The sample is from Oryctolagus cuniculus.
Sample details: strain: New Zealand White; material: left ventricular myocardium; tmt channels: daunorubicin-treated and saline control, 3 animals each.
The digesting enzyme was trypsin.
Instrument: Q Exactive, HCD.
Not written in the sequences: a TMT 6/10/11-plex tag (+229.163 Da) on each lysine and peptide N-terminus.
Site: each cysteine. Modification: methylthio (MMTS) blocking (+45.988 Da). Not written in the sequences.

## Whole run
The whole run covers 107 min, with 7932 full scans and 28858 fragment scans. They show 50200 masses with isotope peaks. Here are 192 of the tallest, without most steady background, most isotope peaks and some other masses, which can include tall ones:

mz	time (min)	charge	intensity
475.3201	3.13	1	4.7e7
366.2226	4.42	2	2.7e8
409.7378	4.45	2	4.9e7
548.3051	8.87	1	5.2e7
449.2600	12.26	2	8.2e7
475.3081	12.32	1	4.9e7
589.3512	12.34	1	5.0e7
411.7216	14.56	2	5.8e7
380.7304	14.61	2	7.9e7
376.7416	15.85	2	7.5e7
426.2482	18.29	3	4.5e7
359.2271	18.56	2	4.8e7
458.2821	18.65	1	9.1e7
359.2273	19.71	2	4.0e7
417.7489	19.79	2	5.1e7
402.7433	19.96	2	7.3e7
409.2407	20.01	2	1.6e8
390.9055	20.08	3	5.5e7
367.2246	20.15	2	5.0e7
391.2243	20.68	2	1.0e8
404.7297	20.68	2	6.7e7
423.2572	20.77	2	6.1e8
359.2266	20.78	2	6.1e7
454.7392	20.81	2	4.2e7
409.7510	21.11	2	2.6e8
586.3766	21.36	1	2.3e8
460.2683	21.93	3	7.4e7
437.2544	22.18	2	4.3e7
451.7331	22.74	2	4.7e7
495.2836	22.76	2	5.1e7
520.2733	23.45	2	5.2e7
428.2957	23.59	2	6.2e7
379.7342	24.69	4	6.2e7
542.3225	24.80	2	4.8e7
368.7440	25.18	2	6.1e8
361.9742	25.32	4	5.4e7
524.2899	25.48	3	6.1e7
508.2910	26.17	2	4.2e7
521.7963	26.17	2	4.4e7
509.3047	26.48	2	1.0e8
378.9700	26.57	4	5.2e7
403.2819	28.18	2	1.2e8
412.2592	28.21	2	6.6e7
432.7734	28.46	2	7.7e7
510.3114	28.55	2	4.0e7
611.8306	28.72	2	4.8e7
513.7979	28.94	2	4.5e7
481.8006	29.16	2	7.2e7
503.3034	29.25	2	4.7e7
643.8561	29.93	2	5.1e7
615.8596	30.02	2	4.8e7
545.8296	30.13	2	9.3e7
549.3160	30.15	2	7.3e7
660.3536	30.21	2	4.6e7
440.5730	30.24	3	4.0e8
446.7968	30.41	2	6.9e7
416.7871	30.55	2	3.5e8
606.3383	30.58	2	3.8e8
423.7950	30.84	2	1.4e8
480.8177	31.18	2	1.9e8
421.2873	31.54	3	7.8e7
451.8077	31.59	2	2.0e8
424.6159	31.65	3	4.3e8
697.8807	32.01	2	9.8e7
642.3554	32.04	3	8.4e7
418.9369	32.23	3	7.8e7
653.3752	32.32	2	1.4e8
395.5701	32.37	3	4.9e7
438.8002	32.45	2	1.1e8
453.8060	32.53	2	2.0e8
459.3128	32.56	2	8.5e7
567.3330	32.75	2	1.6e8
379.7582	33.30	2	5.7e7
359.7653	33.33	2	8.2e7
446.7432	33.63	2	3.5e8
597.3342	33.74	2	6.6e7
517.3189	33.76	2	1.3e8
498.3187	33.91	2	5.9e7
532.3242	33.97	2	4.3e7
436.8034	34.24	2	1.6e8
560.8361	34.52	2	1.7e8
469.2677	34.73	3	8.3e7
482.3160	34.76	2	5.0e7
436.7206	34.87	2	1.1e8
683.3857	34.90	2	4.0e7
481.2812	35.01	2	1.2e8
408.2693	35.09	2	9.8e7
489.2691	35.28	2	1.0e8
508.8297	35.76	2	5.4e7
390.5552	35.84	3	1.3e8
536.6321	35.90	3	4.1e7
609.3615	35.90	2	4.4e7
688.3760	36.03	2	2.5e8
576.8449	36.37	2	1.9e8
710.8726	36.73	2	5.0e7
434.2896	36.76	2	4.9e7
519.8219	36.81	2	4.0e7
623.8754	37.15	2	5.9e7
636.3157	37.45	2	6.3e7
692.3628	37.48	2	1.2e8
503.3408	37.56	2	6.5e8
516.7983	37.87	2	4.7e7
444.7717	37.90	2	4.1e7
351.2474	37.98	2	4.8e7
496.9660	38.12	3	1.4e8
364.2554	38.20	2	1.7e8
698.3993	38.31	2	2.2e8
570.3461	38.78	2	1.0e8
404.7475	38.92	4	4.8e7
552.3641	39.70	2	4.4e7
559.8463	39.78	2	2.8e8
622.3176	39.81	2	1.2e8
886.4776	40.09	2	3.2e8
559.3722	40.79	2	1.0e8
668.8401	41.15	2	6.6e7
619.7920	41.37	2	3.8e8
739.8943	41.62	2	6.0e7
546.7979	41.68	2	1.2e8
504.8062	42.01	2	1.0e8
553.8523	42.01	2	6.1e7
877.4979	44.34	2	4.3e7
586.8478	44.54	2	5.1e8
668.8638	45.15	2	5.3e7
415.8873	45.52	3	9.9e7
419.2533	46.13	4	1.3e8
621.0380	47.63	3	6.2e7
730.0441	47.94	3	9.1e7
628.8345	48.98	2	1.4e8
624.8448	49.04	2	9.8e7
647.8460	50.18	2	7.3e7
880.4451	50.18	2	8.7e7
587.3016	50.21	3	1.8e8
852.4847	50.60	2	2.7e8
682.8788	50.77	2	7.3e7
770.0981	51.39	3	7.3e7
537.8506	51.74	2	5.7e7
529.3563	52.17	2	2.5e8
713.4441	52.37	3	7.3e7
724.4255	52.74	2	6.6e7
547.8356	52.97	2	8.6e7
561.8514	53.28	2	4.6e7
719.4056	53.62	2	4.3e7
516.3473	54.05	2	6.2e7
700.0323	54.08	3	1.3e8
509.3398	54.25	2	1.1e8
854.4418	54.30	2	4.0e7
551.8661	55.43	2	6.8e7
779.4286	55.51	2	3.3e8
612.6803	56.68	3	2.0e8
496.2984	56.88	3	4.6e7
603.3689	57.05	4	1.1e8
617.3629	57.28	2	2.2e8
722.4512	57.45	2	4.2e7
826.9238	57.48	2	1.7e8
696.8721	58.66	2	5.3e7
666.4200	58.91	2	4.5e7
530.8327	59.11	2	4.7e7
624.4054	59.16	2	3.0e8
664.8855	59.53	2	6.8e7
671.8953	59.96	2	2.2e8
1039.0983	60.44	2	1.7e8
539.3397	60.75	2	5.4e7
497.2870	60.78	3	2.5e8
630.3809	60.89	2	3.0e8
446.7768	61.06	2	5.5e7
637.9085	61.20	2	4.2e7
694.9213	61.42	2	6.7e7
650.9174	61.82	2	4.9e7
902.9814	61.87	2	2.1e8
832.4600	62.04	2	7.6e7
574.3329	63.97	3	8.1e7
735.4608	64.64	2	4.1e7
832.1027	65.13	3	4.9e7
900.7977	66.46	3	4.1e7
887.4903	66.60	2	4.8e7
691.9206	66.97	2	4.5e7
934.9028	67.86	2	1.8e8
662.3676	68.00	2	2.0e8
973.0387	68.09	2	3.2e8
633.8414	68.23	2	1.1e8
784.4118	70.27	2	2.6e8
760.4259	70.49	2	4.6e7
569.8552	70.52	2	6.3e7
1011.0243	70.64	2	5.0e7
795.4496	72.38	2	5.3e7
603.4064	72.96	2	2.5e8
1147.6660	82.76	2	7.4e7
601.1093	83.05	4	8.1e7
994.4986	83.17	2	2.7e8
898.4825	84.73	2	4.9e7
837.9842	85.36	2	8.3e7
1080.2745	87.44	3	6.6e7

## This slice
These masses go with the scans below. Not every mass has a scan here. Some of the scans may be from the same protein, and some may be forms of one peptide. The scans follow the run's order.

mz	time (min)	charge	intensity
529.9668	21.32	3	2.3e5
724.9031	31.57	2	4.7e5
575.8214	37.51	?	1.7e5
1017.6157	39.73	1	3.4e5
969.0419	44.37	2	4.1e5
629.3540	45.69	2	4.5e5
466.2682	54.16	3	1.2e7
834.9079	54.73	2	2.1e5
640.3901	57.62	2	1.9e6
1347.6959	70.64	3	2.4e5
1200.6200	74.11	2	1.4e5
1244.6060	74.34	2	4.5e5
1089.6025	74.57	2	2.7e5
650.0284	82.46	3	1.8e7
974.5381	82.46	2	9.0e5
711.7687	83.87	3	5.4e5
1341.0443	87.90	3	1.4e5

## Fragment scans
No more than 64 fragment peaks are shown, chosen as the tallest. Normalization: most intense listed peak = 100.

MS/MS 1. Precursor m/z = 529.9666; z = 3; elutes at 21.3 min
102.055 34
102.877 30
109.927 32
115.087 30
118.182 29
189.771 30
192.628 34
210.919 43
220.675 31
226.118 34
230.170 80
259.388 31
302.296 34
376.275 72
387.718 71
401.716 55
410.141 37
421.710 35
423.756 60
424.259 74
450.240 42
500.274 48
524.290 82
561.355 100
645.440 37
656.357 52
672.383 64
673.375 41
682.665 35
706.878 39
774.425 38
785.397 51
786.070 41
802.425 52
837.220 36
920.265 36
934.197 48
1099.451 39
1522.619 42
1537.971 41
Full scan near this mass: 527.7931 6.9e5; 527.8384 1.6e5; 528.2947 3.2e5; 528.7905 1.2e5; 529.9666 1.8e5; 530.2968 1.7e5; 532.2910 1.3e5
Fragment assignments:
- imm. E, 102.055
- tag ion, 230.170
- y1, 376.275
- b5 2+, 401.716
- b6 2+, 450.240
- p-NH3 3+, 524.290
- y3, 561.355
- b4-NH3, 656.357
- y4-NH3, 672.383
- a5, 774.425
- b5-NH3, 785.397
- b5, 802.425
Top candidate: RGTEEPQGQK (probable, 85%); or something else (unlikely, 15%)
Protein: Phosphatidylserine lipase ABHD16A (ABHD16A, G1TMM5)

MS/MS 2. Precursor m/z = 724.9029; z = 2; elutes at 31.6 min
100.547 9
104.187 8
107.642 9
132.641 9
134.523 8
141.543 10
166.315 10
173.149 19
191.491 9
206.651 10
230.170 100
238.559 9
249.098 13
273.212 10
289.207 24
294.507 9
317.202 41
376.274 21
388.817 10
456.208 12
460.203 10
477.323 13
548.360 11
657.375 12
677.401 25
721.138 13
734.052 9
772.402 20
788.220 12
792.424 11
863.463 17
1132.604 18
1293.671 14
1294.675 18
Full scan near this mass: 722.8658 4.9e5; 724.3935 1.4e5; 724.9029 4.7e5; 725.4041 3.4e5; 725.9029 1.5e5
Fragment assignments:
- tag ion, 230.170
- a1, 289.207
- b1, 317.202
- y1, 376.274
- PATAD internal, 456.208
- y2, 477.323
- y3, 548.360
- b5, 657.375
- y4, 677.401
- b6, 772.402
- y5, 792.424
- y6, 863.463
- y9, 1132.604
Top candidate: SPATADEATK (confident, 99%)
Protein: Solute carrier organic anion transporter family member (SLCO2A1, G1SCG0)

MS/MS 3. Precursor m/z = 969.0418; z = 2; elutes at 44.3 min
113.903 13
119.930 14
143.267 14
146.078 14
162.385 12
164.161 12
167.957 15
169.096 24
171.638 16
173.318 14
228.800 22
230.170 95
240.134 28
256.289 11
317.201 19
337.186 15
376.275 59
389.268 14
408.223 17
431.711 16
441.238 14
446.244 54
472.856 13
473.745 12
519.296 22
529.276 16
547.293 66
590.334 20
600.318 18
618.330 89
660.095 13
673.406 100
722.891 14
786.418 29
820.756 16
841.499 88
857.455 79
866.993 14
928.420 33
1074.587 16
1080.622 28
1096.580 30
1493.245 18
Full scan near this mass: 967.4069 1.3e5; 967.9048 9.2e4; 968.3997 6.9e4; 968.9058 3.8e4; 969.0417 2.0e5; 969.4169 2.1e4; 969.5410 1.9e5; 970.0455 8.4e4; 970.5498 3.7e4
Fragment assignments:
- AP internal, 169.096
- tag ion, 230.170
- APA internal, 240.134
- b1, 317.201
- PAAP internal, 337.186
- y1, 376.275
- PAAPA internal, 408.223
- b2, 446.244
- a3, 519.296
- b3-H2O, 529.276
- b3, 547.293
- a4, 590.334
- b4-H2O, 600.318
- b4, 618.330
- y4, 673.406
- b6, 786.418
- y6, 841.499
- b7, 857.455
- y9, 1080.622
- b10, 1096.580
Top candidate: SETAPAAPAAPAPAEK (confident, 99%)
Protein: Histone H1.4 (H1-4, P02252)

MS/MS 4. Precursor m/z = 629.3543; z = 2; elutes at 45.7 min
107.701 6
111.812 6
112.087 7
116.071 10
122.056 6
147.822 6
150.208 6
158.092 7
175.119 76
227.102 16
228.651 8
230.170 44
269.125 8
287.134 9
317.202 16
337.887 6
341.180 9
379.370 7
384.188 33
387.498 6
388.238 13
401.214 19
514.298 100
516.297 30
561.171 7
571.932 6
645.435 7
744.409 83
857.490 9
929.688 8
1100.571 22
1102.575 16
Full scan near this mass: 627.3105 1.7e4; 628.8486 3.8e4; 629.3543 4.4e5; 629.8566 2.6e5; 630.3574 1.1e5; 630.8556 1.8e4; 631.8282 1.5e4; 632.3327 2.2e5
Fragment assignments:
- imm. R-NH3, 112.087
- y1-NH3, 158.092
- y1, 175.119
- PE internal, 227.102
- tag ion, 230.170
- y2-NH3, 287.134
- b1, 317.202
- y3-NH3, 384.188
- b2, 388.238
- y3, 401.214
- y4, 514.298
- b3, 516.297
- b5, 744.409
- b6, 857.490
Top candidate: SAQLDLPER (probable, 95%)
Protein: Myosin XVIIIA (MYO18A, A0A5F9D4G0)

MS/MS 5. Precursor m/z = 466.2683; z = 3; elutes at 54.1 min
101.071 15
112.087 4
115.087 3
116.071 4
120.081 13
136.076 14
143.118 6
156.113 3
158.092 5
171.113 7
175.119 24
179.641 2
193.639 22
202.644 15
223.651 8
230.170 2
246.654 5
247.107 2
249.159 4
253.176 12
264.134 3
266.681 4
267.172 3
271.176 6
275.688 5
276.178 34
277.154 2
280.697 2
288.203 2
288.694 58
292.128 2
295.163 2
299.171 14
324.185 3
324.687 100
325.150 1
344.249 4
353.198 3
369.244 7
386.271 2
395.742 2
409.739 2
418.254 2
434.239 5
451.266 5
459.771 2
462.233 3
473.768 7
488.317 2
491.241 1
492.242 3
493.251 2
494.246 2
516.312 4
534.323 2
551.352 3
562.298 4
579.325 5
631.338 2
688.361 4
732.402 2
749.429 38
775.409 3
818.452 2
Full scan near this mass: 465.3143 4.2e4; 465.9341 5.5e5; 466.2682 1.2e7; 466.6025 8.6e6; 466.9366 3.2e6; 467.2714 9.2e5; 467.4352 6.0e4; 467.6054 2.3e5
Fragment assignments:
- imm. Q, 101.071
- imm. R-NH3, 112.087
- imm. F, 120.081
- imm. Y, 136.076
- GL-CO internal, 143.118
- y1-NH3, 158.092
- GL internal, 171.113
- y1, 175.119
- b1 2+, 193.639
- tag ion, 230.170
- YL-CO internal, 249.159
- QY-CO internal, 264.134
- b2 2+, 267.172
- y2-NH3, 271.176
- YL internal, 277.154
- y2, 288.203
- QY internal, 292.128
- GLQ internal, 299.171
- b3 2+, 324.687
- b4 2+, 353.198
- b1, 386.271
- b5 2+, 409.739
- y3-NH3, 434.239
- y3, 451.266
- GLQY internal, 462.233
- b6 2+, 473.768
- b2-NH3, 516.312
- y4-NH3, 562.298
- y4, 579.325
- b3-NH3, 631.338
- b4-NH3, 688.361
- y6-NH3, 732.402
- y6, 749.429
Top candidate: RFN[Deamidated]GLQYLR (confident, 98%)
Protein: Lumican (LUM, G1SP97)

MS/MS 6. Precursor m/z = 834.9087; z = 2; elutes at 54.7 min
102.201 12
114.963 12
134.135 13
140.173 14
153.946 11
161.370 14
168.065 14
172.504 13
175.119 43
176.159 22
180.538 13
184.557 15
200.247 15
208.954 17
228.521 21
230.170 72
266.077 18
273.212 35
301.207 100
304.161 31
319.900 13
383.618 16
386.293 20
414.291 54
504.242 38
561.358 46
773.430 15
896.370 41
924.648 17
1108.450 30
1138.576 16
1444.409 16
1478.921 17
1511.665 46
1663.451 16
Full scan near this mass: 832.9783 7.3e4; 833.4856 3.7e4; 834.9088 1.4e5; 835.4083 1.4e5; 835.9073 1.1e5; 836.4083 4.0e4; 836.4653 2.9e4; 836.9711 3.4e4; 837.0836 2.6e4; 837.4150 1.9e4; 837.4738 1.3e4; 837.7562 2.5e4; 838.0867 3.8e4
Fragment assignments:
- y1, 175.119
- tag ion, 230.170
- a1, 273.212
- b1, 301.207
- y2, 304.161
- a2, 386.293
- b2, 414.291
- y4, 504.242
- b3, 561.358
- b5, 773.430
- y7, 896.370
- y9, 1108.450
Top candidate: AIFPDNYDAEER (confident, 99%)
Protein: Inactive ADP-ribosyltransferase ARH2 (G1TTI0)

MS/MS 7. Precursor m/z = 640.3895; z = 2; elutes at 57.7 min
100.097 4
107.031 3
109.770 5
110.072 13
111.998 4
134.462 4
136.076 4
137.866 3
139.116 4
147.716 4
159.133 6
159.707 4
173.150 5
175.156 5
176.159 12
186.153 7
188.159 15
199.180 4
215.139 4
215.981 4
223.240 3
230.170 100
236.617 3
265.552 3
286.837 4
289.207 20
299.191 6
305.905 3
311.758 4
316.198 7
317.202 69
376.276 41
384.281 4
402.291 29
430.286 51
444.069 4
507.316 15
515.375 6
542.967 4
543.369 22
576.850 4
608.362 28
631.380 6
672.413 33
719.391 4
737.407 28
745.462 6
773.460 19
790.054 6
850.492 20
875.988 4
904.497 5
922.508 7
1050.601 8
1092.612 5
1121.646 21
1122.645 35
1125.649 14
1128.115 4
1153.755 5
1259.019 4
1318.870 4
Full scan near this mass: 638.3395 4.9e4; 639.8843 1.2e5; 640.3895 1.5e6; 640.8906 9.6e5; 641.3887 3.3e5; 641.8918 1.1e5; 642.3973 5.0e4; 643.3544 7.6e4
Fragment assignments:
- tag ion, 230.170
- a1, 289.207
- b1, 317.202
- y1, 376.276
- a2, 402.291
- b2, 430.286
- y2, 507.316
- a3, 515.375
- b3, 543.369
- y3, 608.362
- p-H2O 2+, 631.380
- b4, 672.413
- y4-H2O, 719.391
- y4, 737.407
- a5, 745.462
- b5, 773.460
- y5, 850.492
- b6, 904.497
Top candidate: SIIETMK (confident, 99%)
Protein: SH3 domain-containing kinase-binding protein 1 (SH3KBP1, A0A5F9D3T5)

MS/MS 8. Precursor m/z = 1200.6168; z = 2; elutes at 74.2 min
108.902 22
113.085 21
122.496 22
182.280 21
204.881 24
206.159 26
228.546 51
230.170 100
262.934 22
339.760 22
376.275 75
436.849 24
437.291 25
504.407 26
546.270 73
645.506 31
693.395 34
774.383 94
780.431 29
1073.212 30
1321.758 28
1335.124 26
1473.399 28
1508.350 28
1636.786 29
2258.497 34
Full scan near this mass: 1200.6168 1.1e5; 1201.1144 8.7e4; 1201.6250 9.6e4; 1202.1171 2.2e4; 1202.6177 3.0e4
Fragment assignments:
- tag ion, 230.170
- y1, 376.275
- b3, 546.270
- y4, 693.395
- b5, 774.383
- y5, 780.431
Top candidate: SNDIDLEGFDSVVSSTEK (probable, 90%)
Protein: SH3 domain-containing kinase-binding protein 1 (SH3KBP1, A0A5F9D3T5)

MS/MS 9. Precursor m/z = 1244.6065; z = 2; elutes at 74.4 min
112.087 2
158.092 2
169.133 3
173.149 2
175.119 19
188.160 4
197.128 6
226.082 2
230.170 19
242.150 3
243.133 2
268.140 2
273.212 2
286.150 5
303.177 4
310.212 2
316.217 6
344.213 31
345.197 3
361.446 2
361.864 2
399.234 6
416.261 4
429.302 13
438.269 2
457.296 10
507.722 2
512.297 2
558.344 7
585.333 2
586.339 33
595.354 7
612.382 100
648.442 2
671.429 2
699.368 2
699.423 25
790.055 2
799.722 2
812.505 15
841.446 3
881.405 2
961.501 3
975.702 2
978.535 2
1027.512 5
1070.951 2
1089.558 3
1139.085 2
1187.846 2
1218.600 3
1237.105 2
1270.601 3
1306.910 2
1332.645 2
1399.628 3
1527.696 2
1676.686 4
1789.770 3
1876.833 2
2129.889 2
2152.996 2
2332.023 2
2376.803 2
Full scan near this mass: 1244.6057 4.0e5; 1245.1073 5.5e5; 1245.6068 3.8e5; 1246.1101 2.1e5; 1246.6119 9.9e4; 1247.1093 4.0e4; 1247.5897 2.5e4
Fragment assignments:
- imm. R-NH3, 112.087
- y1-NH3, 158.092
- PV-CO internal, 169.133
- y1, 175.119
- PV internal, 197.128
- tag ion, 230.170
- LQ internal, 242.150
- IE internal, 243.133
- y2-NH3, 286.150
- y2, 303.177
- PVL internal, 310.212
- a1, 316.217
- b1, 344.213
- y3-NH3, 399.234
- y3, 416.261
- a2, 429.302
- PVLQ internal, 438.269
- b2, 457.296
- a3, 558.344
- b3, 586.339
- y5-NH3, 595.354
- y5, 612.382
- a4, 671.429
- b4, 699.423
- b5, 812.505
- y7, 841.446
- b6, 961.501
- y9, 1027.512
- b7, 1089.558
- b8, 1218.600
- y11, 1270.601
- b9, 1332.645
- y12, 1399.628
- y13, 1527.696
- y14, 1676.686
- y15, 1789.770
- b14, 1876.833
Top candidate: NIELICQENEGENDPVLQR (confident, 99%)
Protein: Microtubule-associated protein RP/EB family member 1 (MAPRE1, G1U949)

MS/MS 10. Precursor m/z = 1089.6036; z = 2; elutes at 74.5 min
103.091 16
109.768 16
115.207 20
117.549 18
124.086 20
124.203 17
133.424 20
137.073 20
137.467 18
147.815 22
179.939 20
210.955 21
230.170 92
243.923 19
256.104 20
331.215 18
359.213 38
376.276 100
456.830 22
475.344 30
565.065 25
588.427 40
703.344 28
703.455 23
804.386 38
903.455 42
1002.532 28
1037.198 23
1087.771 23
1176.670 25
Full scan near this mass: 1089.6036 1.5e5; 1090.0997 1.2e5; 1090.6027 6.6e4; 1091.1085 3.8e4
Fragment assignments:
- tag ion, 230.170
- a1, 331.215
- b1, 359.213
- y1, 376.276
- y2, 475.344
- y3, 588.427
- b4, 703.344
- y4, 703.455
- b5, 804.386
- b6, 903.455
- b7, 1002.532
- y9, 1176.670
Top candidate: ENTETVVTGSLDDLVK (confident, 99%)
Protein: Superkiller complex protein 8 (SKIC8, A0A5F9C4C4)

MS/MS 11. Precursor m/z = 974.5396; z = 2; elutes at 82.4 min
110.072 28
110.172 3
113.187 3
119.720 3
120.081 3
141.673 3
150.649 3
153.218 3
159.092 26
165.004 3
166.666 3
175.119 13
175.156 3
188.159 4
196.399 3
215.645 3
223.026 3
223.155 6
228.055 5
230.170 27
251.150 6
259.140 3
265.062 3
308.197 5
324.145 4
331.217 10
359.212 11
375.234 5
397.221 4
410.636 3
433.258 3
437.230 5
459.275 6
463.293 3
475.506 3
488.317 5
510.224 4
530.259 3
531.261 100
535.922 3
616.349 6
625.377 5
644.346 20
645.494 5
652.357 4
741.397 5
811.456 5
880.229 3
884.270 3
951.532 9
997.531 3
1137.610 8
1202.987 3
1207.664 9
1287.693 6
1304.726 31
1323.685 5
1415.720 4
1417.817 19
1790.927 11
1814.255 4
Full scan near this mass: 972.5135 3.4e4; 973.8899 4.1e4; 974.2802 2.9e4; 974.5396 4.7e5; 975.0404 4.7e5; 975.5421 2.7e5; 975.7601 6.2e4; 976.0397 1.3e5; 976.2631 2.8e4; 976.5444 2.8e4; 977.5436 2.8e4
Fragment assignments:
- imm. H, 110.072
- imm. W, 159.092
- y1, 175.119
- HI-CO internal, 223.155
- tag ion, 230.170
- HI internal, 251.150
- y2-NH3, 259.140
- LPP internal, 308.197
- WH internal, 324.145
- a1, 331.217
- b1, 359.212
- y3, 375.234
- PLW internal, 397.221
- WHI internal, 437.230
- y4, 488.317
- WWH internal, 510.224
- b3, 531.261
- a4, 616.349
- y5, 625.377
- b4, 644.346
- b5, 741.397
- y6, 811.456
- b7, 951.532
- y7, 997.531
- b8, 1137.610
- y9, 1207.664
- y10-NH3, 1287.693
- y10, 1304.726
- b9, 1323.685
- y11, 1417.817
Top candidate: EGDLPPLWWHIVTR (confident, 99%)
Protein: NADH dehydrogenase [ubiquinone] 1 beta subcomplex subunit 9 (NDUFB9, G1TQG1)

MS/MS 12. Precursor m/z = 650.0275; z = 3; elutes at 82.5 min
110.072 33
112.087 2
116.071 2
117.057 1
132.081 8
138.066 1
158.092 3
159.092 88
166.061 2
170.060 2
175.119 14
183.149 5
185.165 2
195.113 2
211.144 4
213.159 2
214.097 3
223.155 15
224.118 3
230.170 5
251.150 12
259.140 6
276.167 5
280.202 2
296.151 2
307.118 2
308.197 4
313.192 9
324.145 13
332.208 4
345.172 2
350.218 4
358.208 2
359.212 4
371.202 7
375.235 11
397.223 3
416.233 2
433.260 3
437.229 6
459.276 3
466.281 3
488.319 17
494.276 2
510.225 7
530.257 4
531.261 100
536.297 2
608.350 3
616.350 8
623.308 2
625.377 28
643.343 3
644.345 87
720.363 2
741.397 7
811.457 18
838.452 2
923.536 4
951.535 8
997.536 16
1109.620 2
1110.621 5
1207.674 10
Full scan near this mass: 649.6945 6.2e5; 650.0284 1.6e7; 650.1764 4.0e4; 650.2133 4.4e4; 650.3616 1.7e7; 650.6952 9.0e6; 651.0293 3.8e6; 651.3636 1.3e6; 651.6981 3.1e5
The same neutral mass as scan 11, in a different charge state and at about the same time. The peaks in common include scan 11's b7, y1, y3, y4, y5, y6, y7 and y9.
Fragment assignments:
- imm. H, 110.072
- imm. R-NH3, 112.087
- y1-NH3, 158.092
- imm. W, 159.092
- y1, 175.119
- LP-CO internal, 183.149
- IV-CO internal, 185.165
- PP internal, 195.113
- LP internal, 211.144
- IV internal, 213.159
- HI-CO internal, 223.155
- tag ion, 230.170
- HI internal, 251.150
- y2-NH3, 259.140
- y2, 276.167
- WH-CO internal, 296.151
- LPP internal, 308.197
- y5 2+, 313.192
- WH internal, 324.145
- HIV internal, 350.218
- y3-NH3, 358.208
- b1, 359.212
- y3, 375.235
- y6-H2O 2+, 397.223
- b2, 416.233
- WHI internal, 437.229
- y4, 488.319
- PPLW internal, 494.276
- WWH internal, 510.225
- b3, 531.261
- WHIV internal, 536.297
- y5-NH3, 608.350
- a4, 616.350
- LWWH internal, 623.308
- y5, 625.377
- b4, 644.345
- PLWWH internal, 720.363
- b5, 741.397
- y6, 811.457
- b6, 838.452
- a7, 923.536
- b7, 951.535
- y7, 997.536
- y8, 1110.621
- y9, 1207.674
Top candidate: EGDLPPLWWHIVTR (confident, 99%)
Protein: NADH dehydrogenase [ubiquinone] 1 beta subcomplex subunit 9 (NDUFB9, G1TQG1)

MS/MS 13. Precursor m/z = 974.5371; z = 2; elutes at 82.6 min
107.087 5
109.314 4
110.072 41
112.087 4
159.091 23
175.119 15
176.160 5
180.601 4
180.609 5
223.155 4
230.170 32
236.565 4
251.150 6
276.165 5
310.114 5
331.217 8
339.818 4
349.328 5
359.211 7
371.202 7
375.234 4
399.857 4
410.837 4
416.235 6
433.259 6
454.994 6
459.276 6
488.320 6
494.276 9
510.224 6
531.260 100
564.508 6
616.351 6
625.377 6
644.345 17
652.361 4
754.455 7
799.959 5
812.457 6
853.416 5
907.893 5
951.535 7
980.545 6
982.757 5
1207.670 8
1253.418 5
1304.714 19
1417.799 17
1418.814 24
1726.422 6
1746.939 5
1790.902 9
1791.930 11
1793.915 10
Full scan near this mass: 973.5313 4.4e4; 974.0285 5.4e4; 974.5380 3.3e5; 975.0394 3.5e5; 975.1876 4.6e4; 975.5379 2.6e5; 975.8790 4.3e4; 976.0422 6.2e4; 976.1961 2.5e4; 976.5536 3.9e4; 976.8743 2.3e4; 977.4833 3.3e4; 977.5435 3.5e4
The same neutral mass as scan 12, at another charge and at about the same time. Recurring here: that scan's b4, b7, y1, y2, y3, y4, y5 and y9.
Fragment assignments:
- imm. H, 110.072
- imm. R-NH3, 112.087
- imm. W, 159.091
- y1, 175.119
- HI-CO internal, 223.155
- tag ion, 230.170
- HI internal, 251.150
- y2, 276.165
- a1, 331.217
- b1, 359.211
- y3, 375.234
- b2, 416.235
- y4, 488.320
- PPLW internal, 494.276
- WWH internal, 510.224
- b3, 531.260
- a4, 616.351
- y5, 625.377
- b4, 644.345
- b7, 951.535
- y9, 1207.670
- y10, 1304.714
- y11, 1417.799
- y11 13C, 1418.814
Top candidate: EGDLPPLWWHIVTR (confident, 99%)
Protein: NADH dehydrogenase [ubiquinone] 1 beta subcomplex subunit 9 (NDUFB9, G1TQG1)

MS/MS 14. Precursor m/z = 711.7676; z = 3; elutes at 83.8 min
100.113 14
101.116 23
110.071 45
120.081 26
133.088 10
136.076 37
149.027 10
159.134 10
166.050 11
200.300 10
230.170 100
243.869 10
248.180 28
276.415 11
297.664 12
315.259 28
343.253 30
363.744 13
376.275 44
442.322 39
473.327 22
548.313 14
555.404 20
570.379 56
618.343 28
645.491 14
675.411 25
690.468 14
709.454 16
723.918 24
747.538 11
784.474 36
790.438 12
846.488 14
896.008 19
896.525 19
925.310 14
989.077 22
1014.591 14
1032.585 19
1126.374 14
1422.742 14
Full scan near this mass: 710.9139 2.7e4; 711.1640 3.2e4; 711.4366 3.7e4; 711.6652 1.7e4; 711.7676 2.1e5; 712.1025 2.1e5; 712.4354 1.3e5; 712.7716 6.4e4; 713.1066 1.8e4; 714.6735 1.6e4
Fragment assignments:
- imm. F, 120.081
- imm. Y, 136.076
- tag ion, 230.170
- a1, 315.259
- b1, 343.253
- y4 2+, 363.744
- y1, 376.275
- b2, 442.322
- y2, 473.327
- b3, 555.404
- y3, 570.379
- y9 2+, 675.411
- y4-NH3, 709.454
- y10-H2O 2+, 723.918
- b5, 784.474
- y12 2+, 846.488
- b7, 1032.585
Top candidate: LVINDFTYLVRPPK (confident, 99%)
Protein: Calcium uniporter protein (MCU, G1T890)

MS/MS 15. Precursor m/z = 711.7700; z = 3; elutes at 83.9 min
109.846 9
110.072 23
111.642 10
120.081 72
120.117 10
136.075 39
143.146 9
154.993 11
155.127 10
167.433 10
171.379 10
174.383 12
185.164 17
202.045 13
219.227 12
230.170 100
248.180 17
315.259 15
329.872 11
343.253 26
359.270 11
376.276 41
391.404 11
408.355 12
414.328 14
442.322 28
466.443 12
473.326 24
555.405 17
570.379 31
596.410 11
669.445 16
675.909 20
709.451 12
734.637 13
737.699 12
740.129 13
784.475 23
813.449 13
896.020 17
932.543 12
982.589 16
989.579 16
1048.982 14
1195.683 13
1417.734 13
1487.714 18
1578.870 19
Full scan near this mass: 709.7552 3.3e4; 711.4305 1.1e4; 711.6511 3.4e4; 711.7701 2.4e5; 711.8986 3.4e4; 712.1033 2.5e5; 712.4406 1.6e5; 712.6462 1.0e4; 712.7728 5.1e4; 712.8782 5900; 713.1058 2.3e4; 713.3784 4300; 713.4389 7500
The same precursor as scan 14 and at about the same time. Shared peaks include scan 14's b1, b2, b3, b5, y1, y2 and y3.
Fragment assignments:
- imm. F, 120.081
- imm. Y, 136.075
- tag ion, 230.170
- a1, 315.259
- b1, 343.253
- y1, 376.276
- a2, 414.328
- b2, 442.322
- y2, 473.326
- b3, 555.405
- y3, 570.379
- b4, 669.445
- y4-NH3, 709.451
- b5, 784.475
- y13 2+, 896.020
- y11, 1578.870
Top candidate: LVINDFTYLVRPPK (confident, 99%)
Protein: Calcium uniporter protein (MCU, G1T890)

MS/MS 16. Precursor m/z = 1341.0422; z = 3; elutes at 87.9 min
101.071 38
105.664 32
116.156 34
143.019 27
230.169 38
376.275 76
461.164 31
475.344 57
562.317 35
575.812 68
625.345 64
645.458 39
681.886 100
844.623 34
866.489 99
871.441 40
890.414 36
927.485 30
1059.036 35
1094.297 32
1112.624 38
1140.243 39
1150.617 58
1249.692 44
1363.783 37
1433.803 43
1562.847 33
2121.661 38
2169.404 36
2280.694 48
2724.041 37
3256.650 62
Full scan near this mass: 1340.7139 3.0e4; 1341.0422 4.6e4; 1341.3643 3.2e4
Fragment assignments:
- imm. Q, 101.071
- tag ion, 230.169
- y1, 376.275
- y2, 475.344
- b6 2+, 575.812
- b7 2+, 625.345
- b8 2+, 681.886
- y5, 866.489
- y7, 1112.624
- b6, 1150.617
- b7, 1249.692
- b9, 1433.803
Top candidate: KSEMESVLAQLDNYGQQELGDLFVNYNVK picked at isotope +2 (possible, 50%); or KSEMESVLAQ[Deamidated]LDNYGQQELGDLFVNYNVK picked at isotope +1 (unlikely, 30%); or something else (unlikely, 20%)
Protein: Glycine--tRNA ligase (GARS1, A0A5F9D0Y1)

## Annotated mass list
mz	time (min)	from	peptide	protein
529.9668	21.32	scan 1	RGTEEPQGQK	ABHD16A
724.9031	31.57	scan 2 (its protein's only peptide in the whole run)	SPATADEATK	SLCO2A1 (rests on one peptide)
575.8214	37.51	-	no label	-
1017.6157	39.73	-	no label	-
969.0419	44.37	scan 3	SETAPAAPAAPAPAEK	H1-4
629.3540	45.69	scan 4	SAQLDLPER	MYO18A
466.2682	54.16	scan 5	RFN[Deamidated]GLQYLR	LUM
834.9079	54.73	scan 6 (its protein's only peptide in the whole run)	AIFPDNYDAEER	Inactive ADP-ribosyltransferase ARH2 (G1TTI0) (rests on one peptide)
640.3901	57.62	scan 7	SIIETMK	SH3KBP1
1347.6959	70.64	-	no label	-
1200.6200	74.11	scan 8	SNDIDLEGFDSVVSSTEK	SH3KBP1
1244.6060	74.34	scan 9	NIELICQENEGENDPVLQR	MAPRE1
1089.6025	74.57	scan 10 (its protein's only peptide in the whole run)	ENTETVVTGSLDDLVK	SKIC8 (rests on one peptide)
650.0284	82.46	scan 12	EGDLPPLWWHIVTR	NDUFB9
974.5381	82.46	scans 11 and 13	EGDLPPLWWHIVTR	NDUFB9
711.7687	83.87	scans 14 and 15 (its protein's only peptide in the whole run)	LVINDFTYLVRPPK	MCU (rests on one peptide)
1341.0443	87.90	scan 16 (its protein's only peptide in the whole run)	KSEMESVLAQLDNYGQQELGDLFVNYNVK picked at isotope +2 (uncertain)	GARS1 (rests on one peptide)

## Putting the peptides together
- Scans 7 and 8: 2 peptides of SH3 domain-containing kinase-binding protein 1 (SH3KBP1, A0A5F9D3T5). These scans cover residues 510-527 and 673-679 of its 717 residues.